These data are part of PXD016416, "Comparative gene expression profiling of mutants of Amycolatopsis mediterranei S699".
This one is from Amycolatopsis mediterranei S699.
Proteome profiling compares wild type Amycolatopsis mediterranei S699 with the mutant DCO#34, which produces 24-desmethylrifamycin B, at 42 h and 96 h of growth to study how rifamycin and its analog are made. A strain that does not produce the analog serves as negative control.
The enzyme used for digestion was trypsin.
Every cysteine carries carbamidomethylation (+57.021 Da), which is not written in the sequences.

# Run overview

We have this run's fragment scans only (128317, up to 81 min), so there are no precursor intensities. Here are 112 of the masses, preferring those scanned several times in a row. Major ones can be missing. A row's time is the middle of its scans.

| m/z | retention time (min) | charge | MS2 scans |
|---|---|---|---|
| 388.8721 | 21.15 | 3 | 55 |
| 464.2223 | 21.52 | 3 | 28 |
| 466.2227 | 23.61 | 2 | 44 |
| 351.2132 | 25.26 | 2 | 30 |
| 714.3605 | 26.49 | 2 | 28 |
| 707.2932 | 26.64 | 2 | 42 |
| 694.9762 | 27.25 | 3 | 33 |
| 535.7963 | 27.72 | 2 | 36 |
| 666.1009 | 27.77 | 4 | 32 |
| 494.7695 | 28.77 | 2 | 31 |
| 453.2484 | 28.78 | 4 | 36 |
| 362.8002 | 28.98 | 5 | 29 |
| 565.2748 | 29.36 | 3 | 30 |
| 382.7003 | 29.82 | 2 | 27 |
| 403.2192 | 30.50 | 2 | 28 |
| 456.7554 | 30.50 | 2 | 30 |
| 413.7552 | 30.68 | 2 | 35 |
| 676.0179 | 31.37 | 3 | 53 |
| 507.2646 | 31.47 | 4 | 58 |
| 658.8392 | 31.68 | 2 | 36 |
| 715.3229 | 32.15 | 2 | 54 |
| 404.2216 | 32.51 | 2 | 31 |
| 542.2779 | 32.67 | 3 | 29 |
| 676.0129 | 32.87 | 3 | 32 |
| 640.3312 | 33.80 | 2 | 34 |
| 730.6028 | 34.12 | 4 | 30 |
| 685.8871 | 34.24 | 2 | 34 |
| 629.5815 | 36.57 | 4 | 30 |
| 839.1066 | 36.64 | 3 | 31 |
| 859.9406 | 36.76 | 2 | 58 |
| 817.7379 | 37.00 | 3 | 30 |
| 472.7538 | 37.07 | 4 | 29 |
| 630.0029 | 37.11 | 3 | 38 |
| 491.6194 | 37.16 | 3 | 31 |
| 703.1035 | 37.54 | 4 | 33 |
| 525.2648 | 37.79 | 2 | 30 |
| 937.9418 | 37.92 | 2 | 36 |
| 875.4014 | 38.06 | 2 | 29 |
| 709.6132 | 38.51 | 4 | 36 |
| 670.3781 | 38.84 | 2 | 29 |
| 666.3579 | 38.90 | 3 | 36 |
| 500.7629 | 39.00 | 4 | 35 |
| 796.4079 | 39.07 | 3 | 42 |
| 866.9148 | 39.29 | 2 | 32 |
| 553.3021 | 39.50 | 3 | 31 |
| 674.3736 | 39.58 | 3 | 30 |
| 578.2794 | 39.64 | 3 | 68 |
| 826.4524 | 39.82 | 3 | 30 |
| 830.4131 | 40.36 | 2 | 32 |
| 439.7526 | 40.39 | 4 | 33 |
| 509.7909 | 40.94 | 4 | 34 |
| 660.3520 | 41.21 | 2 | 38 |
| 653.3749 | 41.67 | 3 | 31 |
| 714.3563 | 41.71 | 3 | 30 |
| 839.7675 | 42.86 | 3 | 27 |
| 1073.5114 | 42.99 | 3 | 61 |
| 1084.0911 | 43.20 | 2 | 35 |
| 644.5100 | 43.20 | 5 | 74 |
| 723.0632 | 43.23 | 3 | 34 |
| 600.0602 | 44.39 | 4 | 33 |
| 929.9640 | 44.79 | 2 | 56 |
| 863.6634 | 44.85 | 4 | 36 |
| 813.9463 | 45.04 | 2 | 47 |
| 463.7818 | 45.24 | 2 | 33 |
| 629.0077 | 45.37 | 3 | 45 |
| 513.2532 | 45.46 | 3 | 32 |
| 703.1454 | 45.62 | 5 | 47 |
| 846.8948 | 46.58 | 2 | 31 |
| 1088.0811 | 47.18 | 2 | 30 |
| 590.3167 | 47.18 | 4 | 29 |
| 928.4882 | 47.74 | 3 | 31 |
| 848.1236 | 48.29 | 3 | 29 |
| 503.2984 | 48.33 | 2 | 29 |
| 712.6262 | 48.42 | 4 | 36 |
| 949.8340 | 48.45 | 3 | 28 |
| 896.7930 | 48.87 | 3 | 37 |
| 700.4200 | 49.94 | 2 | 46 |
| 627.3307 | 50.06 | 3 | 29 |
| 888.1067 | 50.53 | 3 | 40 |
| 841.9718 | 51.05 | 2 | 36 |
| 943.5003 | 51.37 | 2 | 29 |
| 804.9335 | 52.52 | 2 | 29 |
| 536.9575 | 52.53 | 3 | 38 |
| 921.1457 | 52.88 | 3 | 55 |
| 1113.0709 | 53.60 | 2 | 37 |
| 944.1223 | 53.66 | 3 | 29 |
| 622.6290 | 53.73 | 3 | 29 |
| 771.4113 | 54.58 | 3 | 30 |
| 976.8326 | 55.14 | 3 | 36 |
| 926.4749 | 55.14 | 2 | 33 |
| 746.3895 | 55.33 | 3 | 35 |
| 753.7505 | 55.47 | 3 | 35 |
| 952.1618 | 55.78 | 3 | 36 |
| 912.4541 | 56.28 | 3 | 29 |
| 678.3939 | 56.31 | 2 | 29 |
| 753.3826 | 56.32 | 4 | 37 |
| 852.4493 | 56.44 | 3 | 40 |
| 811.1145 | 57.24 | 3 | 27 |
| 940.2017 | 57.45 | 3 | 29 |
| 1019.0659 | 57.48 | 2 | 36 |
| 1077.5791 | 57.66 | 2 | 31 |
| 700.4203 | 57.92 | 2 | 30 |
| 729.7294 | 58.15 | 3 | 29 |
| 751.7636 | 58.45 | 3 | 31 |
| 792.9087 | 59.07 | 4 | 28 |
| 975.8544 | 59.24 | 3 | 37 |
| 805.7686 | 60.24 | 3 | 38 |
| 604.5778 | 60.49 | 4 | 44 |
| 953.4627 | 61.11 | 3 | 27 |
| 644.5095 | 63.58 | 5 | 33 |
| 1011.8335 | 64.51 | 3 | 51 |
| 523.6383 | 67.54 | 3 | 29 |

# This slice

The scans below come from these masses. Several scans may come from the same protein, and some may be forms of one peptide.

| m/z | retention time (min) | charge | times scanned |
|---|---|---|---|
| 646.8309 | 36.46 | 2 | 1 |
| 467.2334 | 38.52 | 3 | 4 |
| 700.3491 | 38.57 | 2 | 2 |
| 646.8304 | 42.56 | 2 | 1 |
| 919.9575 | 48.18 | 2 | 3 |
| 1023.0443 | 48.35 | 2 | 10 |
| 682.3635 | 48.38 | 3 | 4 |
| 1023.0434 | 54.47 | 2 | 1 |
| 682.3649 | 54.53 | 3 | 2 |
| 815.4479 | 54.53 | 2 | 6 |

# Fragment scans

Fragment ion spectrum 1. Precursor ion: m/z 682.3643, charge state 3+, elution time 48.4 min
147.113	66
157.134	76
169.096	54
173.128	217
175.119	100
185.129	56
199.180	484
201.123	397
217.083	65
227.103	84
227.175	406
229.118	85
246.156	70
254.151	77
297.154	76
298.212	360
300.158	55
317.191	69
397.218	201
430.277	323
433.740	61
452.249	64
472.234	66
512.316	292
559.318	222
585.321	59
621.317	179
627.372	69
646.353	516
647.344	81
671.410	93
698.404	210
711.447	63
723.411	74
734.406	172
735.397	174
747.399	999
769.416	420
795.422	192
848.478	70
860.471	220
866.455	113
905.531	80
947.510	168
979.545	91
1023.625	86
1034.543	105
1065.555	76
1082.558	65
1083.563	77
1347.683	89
Annotated peaks: y1 +R (175.12) | y2 +A (246.16) | y3 +A (317.19) | y4 +I (430.28) | y5 +E (559.32) | y6 +S (646.35) | y7 +T (747.40) | y8 +L (860.47) | y9 +S (947.51) | y10 +S (1034.54) | y13 +PSE (1347.68) | b2 +LI (227.18) | b3 +A (298.21) | b6 +LSE (627.37) | b7 +A (698.40) | a2 (199.18) | int IA-CO (157.13) | int AP (169.10) | int LS-CO (173.13) | int IA (185.13) | int LS (201.12) | int SE (217.08)
Call: LIALSEAPSESSLTSEIAAR (confidence 99%)
From: Pyruvate dehydrogenase E1 component subunit beta (RAM_47270, A0A9R0UE81)

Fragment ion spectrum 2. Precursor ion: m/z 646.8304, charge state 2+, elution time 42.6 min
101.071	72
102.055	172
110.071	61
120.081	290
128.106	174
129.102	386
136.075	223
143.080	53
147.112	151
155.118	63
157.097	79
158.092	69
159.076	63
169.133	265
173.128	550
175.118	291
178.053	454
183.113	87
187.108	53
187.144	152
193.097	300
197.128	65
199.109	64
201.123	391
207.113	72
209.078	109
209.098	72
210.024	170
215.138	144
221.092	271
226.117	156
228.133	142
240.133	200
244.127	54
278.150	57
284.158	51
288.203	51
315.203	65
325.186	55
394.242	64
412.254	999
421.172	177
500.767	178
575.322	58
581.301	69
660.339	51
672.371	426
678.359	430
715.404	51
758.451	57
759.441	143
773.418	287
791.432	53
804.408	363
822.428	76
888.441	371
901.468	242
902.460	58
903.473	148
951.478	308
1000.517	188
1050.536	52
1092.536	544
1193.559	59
Annotated peaks: y1 +K (147.11) | y3 +PA (315.20) | y4 +P (412.25) | y5 +Y (575.32) | y6 +P (672.37) | y7 +T (773.42) | y8 +D (888.44) | y10 +GF (1092.54) | b2 +VT (201.12) | y1-H2O (129.10) | y4-H2O (394.24) | b2-H2O (183.11) | b3-H2O (240.13) | a2 (173.13) | int TGFD (421.17) | immonium F (120.08) | immonium Y (136.08)
Call: VTGFDTPYPPAK (confidence 99%)
From: Pyruvate dehydrogenase E1 component subunit beta (RAM_47270, A0A9R0UE81)

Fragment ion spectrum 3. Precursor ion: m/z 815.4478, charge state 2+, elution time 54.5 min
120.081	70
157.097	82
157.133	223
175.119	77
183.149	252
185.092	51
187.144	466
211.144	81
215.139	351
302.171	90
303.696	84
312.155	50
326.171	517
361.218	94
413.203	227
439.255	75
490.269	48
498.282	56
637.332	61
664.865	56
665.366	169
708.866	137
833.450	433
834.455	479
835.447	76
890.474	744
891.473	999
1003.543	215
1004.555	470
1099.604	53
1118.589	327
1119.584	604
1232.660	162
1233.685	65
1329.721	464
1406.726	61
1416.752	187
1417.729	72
Annotated peaks: y1 +R (175.12) | y3 +SV (361.22) | y4 +E (490.27) | y5 +F (637.33) | y7 +PV (833.45) | y8 +G (890.47) | y10 +DL (1118.59) | y12^2 +PL (664.87) | b2 +TL (215.14) | b3 +S (302.17) | a2 (187.14) | int PLD (326.17) | int SPLD (413.20) | int PLDL (439.26) | immonium F (120.08)
Call: TLSPLDLGPVFESVR (confidence 99%)
From: Pyruvate dehydrogenase E1 component subunit beta (RAM_47270, A0A9R0UE81)

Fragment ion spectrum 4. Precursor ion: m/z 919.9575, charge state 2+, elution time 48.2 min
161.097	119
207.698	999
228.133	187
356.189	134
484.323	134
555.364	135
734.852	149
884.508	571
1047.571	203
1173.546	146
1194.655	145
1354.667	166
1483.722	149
Annotated peaks: y4 (484.32) | y5 +A (555.36) | y8 +SLE (884.51) | y9 +Y (1047.57) | y10 +F (1194.66) | y11 +C (1354.67) | y12 +E (1483.72) | b2 +VQ (228.13) | b3 +Q (356.19)
Call: VQQECFYSLEAPVLR (confidence 99%)
From: Pyruvate dehydrogenase E1 component subunit beta (RAM_47270, A0A9R0UE81)

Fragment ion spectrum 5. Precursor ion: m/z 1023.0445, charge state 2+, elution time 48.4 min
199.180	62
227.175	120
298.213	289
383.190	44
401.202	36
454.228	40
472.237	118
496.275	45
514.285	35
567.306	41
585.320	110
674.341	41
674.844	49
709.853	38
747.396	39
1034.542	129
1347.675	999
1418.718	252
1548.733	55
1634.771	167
Same neutral mass as scan 1, at another charge and at about the same time. Shared peaks include scan 1's b2, b3, y7, y10 and y13.
Annotated peaks: y7 (747.40) | y10 +SSL (1034.54) | y13 +PSE (1347.68) | y13^2 (674.34) | y14 +A (1418.72) | y14^2 (709.85) | y16 +SE (1634.77) | b2 +LI (227.18) | b3 +A (298.21) | a2 (199.18) | int ALSE (401.20) | y13^2 iso1 (674.84)
Call: LIALSEAPSESSLTSEIAAR (confidence 90%)
From: Pyruvate dehydrogenase E1 component subunit beta (RAM_47270, A0A9R0UE81)

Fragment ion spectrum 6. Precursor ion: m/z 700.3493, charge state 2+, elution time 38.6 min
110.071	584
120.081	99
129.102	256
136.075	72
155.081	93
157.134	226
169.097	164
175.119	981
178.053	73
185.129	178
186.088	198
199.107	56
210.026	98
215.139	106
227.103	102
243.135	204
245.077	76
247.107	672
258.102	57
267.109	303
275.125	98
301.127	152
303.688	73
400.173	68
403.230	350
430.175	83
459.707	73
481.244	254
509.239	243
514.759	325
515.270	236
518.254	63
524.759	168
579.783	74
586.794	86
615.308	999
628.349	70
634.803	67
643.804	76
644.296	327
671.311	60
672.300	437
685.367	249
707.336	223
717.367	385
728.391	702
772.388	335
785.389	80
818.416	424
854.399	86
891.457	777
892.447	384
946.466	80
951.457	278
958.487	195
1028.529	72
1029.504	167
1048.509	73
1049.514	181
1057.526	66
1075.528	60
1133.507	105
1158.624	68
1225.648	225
Annotated peaks: y1 +R (175.12) | y3 +LD (403.23) | y4 +D (518.25) | y5 +P (615.31) | y6 +L (728.39) | y7 +Y (891.46) | y8 +H (1028.53) | y8^2 (514.76) | y10^2 +EE (643.80) | b2 +LE (243.14) | b4 +EH (509.24) | b5 +Y (672.30) | b6 +L (785.39) | y10-H2O^2 (634.80) | a2 (215.14) | a4 (481.24) | int EH (267.11) | int HY (301.13) | int EHY (430.18) | immonium H (110.07) | immonium Y (136.08)
Call: LEEHYLPDLDR (confidence 99%)
From: Pyruvate dehydrogenase E1 component subunit beta (RAM_47270, A0A9R0UE81)

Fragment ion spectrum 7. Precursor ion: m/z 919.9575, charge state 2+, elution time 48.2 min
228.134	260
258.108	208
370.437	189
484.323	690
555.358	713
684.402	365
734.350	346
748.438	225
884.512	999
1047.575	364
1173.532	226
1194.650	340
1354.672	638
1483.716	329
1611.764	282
Same precursor as scan 4 and at about the same time. Shared peaks include that scan's b2, y4, y5, y8, y9, y10, y11 and y12.
Annotated peaks: y4 (484.32) | y5 +A (555.36) | y6 +E (684.40) | y8 +SL (884.51) | y9 +Y (1047.58) | y10 +F (1194.65) | y11 +C (1354.67) | y12 +E (1483.72) | y13 +Q (1611.76) | b2 +VQ (228.13) | int QE (258.11)
Call: VQQECFYSLEAPVLR (confidence 99%)
From: Pyruvate dehydrogenase E1 component subunit beta (RAM_47270, A0A9R0UE81)

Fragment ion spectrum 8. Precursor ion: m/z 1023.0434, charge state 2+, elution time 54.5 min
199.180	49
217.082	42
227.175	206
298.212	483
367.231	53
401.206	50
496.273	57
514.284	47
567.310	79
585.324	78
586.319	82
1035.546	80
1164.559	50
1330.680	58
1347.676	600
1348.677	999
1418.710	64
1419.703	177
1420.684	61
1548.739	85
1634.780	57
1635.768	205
The same neutral mass as scan 1, at another charge, but 6 min later. The peaks in common include scan 1's b2, b3 and y13.
Annotated peaks: y13 (1347.68) | y14 +A (1418.71) | y16 +SE (1634.78) | b2 +LI (227.18) | b3 +A (298.21) | a2 (199.18)
Call: LIALSEAPSESSLTSEIAAR (confidence 90%)
From: Pyruvate dehydrogenase E1 component subunit beta (RAM_47270, A0A9R0UE81)

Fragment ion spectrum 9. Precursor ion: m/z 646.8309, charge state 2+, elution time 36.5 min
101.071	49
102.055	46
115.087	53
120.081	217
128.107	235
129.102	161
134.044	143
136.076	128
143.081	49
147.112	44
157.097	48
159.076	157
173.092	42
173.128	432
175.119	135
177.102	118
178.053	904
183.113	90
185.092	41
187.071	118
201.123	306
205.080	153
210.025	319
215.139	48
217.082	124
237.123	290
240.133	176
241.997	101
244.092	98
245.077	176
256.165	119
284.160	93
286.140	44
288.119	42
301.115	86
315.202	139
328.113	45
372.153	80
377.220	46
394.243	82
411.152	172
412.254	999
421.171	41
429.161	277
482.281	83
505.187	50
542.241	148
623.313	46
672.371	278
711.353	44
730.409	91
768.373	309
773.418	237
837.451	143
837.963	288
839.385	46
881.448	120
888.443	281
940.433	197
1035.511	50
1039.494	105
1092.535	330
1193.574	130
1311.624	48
The same precursor as scan 2, but 6 min earlier. Recurring here: scan 2's b2, y1, y3, y4, y6, y7, y8 and y10.
Annotated peaks: y1 +K (147.11) | y3 +PA (315.20) | y4 +P (412.25) | y6 +PY (672.37) | y7 +T (773.42) | y8 +D (888.44) | y9 +F (1035.51) | y10 +G (1092.54) | y11 +T (1193.57) | b2 +VT (201.12) | y1-H2O (129.10) | y4-H2O (394.24) | b2-H2O (183.11) | b3-H2O (240.13) | a2 (173.13) | int TGFD (421.17) | immonium F (120.08) | immonium Y (136.08)
Call: VTGFDTPYPPAK (confidence 99%)
From: Pyruvate dehydrogenase E1 component subunit beta (RAM_47270, A0A9R0UE81)
Apparently also in the isolation window: AATGEVVTAEELGGGDVHAR [z=3] - b2 (143.08) | y1 (175.12) | y4 (482.28) | y7 (711.35) | y8 (768.37) | y13 (1311.62)

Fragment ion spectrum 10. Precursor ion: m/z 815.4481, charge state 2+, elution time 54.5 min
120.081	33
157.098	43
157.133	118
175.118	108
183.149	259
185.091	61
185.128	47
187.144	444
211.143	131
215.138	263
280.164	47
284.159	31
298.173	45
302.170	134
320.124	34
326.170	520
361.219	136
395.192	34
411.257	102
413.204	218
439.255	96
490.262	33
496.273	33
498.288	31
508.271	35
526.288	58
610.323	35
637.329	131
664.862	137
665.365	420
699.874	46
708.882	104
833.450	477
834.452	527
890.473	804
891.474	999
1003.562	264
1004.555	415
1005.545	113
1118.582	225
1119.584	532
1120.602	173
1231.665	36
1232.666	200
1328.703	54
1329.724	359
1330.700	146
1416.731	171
Same precursor as scan 3 and at about the same time. Recurring here: that scan's y1, y3, y4, y5, y7, y8, y10 and y12^2.
Annotated peaks: y1 +R (175.12) | y3 +SV (361.22) | y4 +E (490.26) | y5 +F (637.33) | y7 +PV (833.45) | y8 +G (890.47) | y9 +L (1003.56) | y10 +D (1118.58) | y11 +L (1231.67) | y12^2 +P (664.86) | b2 +TL (215.14) | b3 +S (302.17) | b3-H2O (284.16) | a2 (187.14) | int LSP-H2O (280.16) | int LSP (298.17) | int PLD (326.17) | int LSPL (411.26) | int SPLD (413.20) | int PLDL (439.26) | int PLDLG (496.27) | immonium F (120.08)
Call: TLSPLDLGPVFESVR (confidence 99%)
From: Pyruvate dehydrogenase E1 component subunit beta (RAM_47270, A0A9R0UE81)

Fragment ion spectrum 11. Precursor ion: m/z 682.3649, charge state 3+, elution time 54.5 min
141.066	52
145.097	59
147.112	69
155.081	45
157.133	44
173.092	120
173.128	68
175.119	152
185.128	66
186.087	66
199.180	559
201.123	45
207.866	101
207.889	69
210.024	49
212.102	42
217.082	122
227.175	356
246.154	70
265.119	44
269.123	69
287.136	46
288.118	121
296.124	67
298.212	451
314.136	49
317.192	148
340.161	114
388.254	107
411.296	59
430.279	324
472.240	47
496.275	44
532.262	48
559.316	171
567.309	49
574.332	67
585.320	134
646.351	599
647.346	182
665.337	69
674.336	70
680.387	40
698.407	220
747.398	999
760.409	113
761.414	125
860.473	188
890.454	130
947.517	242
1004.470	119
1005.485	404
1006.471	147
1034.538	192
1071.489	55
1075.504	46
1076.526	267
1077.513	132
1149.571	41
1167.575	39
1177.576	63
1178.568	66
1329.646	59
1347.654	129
Same neutral mass as scan 8, at another charge and at about the same time. Shared peaks include that scan's b2, b3 and y13.
Annotated peaks: y1 +R (175.12) | y2 +A (246.15) | y3 +A (317.19) | y4 +I (430.28) | y5 +E (559.32) | y6 +S (646.35) | y7 +T (747.40) | y8 +L (860.47) | y9 +S (947.52) | y10 +S (1034.54) | y13 +PSE (1347.65) | y13^2 (674.34) | b2 +LI (227.18) | b3 +A (298.21) | b4 +L (411.30) | b7 +SEA (698.41) | y13-H2O (1329.65) | y13-H2O^2 (665.34) | b7-H2O (680.39) | b12-H2O (1167.58) | a2 (199.18) | int IA-CO (157.13) | int LS-CO (173.13) | int IA (185.13) | int LS (201.12) | int SE (217.08) | int SEA (288.12) | int PSE-H2O (296.12) | int PSE (314.14)
Call: LIALSEAPSESSLTSEIAAR (confidence 99%)
From: Pyruvate dehydrogenase E1 component subunit beta (RAM_47270, A0A9R0UE81)

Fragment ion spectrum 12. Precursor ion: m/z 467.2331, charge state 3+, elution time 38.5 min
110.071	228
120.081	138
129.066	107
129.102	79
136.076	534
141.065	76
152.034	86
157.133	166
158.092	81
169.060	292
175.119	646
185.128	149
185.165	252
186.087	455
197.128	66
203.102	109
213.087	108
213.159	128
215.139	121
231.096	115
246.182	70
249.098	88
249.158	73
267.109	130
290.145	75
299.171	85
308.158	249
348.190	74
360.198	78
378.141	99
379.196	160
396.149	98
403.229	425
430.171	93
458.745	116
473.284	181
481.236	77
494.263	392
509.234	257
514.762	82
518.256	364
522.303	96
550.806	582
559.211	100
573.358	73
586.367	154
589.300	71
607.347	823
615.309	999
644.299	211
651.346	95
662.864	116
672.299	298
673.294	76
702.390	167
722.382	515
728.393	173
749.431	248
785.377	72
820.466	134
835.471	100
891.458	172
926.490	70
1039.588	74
Same neutral mass as scan 6, at another charge and at about the same time. Recurring here: that scan's b6, y1, y3, y4, y5, y6, y7 and y8^2.
Annotated peaks: y1 +R (175.12) | y2 +D (290.15) | y3 +L (403.23) | y4 +D (518.26) | y5 +P (615.31) | y5^2 (308.16) | y6 +L (728.39) | y7 +Y (891.46) | y8^2 +H (514.76) | b4 (509.23) | b5 +Y (672.30) | b6 +L (785.38) | y1-NH3 (158.09) | a2 (215.14) | a4 (481.24) | a5 (644.30) | int EEH-H2O (378.14) | int EEH (396.15) | int EHY (430.17) | int EEHY (559.21) | immonium H (110.07) | immonium Y (136.08)
Call: LEEHYLPDLDR (confidence 99%)
From: Pyruvate dehydrogenase E1 component subunit beta (RAM_47270, A0A9R0UE81)
Apparently also in the isolation window: IAYLLGQR [z=2] - b2 (185.13) | b3 (348.19) | y3 (360.20) | y4 (473.28) | y5 (586.37) | y6 (749.43) | y7 (820.47)

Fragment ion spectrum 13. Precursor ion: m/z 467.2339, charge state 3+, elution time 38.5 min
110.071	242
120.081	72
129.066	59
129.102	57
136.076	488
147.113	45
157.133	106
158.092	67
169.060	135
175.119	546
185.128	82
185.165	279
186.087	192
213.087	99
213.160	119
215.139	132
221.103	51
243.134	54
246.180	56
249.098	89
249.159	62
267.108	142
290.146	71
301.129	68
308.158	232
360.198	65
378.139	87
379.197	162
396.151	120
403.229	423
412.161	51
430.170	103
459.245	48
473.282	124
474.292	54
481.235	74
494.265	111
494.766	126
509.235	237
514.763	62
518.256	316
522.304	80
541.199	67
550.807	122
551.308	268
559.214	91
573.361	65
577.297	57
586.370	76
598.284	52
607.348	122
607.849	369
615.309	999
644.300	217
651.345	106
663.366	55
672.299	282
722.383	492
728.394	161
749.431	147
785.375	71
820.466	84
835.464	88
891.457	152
The same precursor as scan 12 and at about the same time. Shared peaks include scan 12's y2, y3, y4, y5, y5^2, y6, y7 and y8^2.
Annotated peaks: y1 +R (175.12) | y2 +D (290.15) | y3 +L (403.23) | y4 +D (518.26) | y5 +P (615.31) | y5^2 (308.16) | y6 +L (728.39) | y7 +Y (891.46) | y8^2 +H (514.76) | b2 +LE (243.13) | b4 +EH (509.24) | b5 +Y (672.30) | b6 +L (785.38) | y1-NH3 (158.09) | y5-NH3 (598.28) | a2 (215.14) | a5 (644.30) | int PD (213.09) | int EH-H2O (249.10) | int EH (267.11) | int HY (301.13) | int EEH-H2O (378.14) | int EEH (396.15) | int EHY-H2O (412.16) | int EHY (430.17) | int EEHY (559.21) | immonium H (110.07) | immonium Y (136.08)
Call: LEEHYLPDLDR (confidence 99%)
From: Pyruvate dehydrogenase E1 component subunit beta (RAM_47270, A0A9R0UE81)
Apparently also in the isolation window: IAYLLGQR [z=2] - b2 (185.13) | y3 (360.20) | y4 (473.28) | y5 (586.37) | y6 (749.43) | y7 (820.47)

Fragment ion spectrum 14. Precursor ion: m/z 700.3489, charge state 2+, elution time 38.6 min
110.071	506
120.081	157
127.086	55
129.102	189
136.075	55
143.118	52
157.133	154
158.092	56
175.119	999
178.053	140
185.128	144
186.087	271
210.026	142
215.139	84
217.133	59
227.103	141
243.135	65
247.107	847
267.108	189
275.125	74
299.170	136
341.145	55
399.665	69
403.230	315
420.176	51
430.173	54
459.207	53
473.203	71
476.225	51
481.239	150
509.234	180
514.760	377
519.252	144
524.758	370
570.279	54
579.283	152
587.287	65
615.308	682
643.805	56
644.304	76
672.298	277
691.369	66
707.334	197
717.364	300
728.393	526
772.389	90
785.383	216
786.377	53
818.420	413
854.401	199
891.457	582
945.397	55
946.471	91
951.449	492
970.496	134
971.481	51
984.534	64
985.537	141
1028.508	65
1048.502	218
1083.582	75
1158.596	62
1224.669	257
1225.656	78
Same precursor as scan 6 and at about the same time. Shared peaks include that scan's y1, y3, y5, y6, y7, y8, y8^2 and y10^2.
Annotated peaks: y1 +R (175.12) | y3 +LD (403.23) | y5 +PD (615.31) | y6 +L (728.39) | y7 +Y (891.46) | y8 +H (1028.51) | y8^2 (514.76) | y9^2 +E (579.28) | y10^2 +E (643.81) | b2 +LE (243.14) | b4 +EH (509.23) | b5 +Y (672.30) | b6 +L (785.38) | y1-NH3 (158.09) | y9-H2O^2 (570.28) | a2 (215.14) | a4 (481.24) | a5 (644.30) | int EH (267.11) | int EHY (430.17) | immonium H (110.07) | immonium Y (136.08)
Call: LEEHYLPDLDR (confidence 99%)
From: Pyruvate dehydrogenase E1 component subunit beta (RAM_47270, A0A9R0UE81)

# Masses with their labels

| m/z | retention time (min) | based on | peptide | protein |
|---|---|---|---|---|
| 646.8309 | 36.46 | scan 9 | VTGFDTPYPPAK | Pyruvate dehydrogenase E1 component subunit beta (A0A9R0UE81) |
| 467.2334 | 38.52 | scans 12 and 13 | LEEHYLPDLDR | Pyruvate dehydrogenase E1 component subunit beta (A0A9R0UE81) |
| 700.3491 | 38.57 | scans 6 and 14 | LEEHYLPDLDR | Pyruvate dehydrogenase E1 component subunit beta (A0A9R0UE81) |
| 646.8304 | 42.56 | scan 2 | VTGFDTPYPPAK | Pyruvate dehydrogenase E1 component subunit beta (A0A9R0UE81) |
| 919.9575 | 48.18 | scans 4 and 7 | VQQECFYSLEAPVLR | Pyruvate dehydrogenase E1 component subunit beta (A0A9R0UE81) |
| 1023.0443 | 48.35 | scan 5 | LIALSEAPSESSLTSEIAAR | Pyruvate dehydrogenase E1 component subunit beta (A0A9R0UE81) |
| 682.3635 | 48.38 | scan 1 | LIALSEAPSESSLTSEIAAR | Pyruvate dehydrogenase E1 component subunit beta (A0A9R0UE81) |
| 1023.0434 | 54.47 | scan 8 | LIALSEAPSESSLTSEIAAR | Pyruvate dehydrogenase E1 component subunit beta (A0A9R0UE81) |
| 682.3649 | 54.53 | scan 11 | LIALSEAPSESSLTSEIAAR | Pyruvate dehydrogenase E1 component subunit beta (A0A9R0UE81) |
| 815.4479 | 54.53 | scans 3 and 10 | TLSPLDLGPVFESVR | Pyruvate dehydrogenase E1 component subunit beta (A0A9R0UE81) |

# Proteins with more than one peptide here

- Scans 1, 2, 3, 4, 5, 6, 7, 8, 9, 10, 11, 12, 13 and 14: 5 peptides of Pyruvate dehydrogenase E1 component subunit beta (RAM_47270, A0A9R0UE81). These scans cover residues 243-257 and 262-319 of its 330 residues.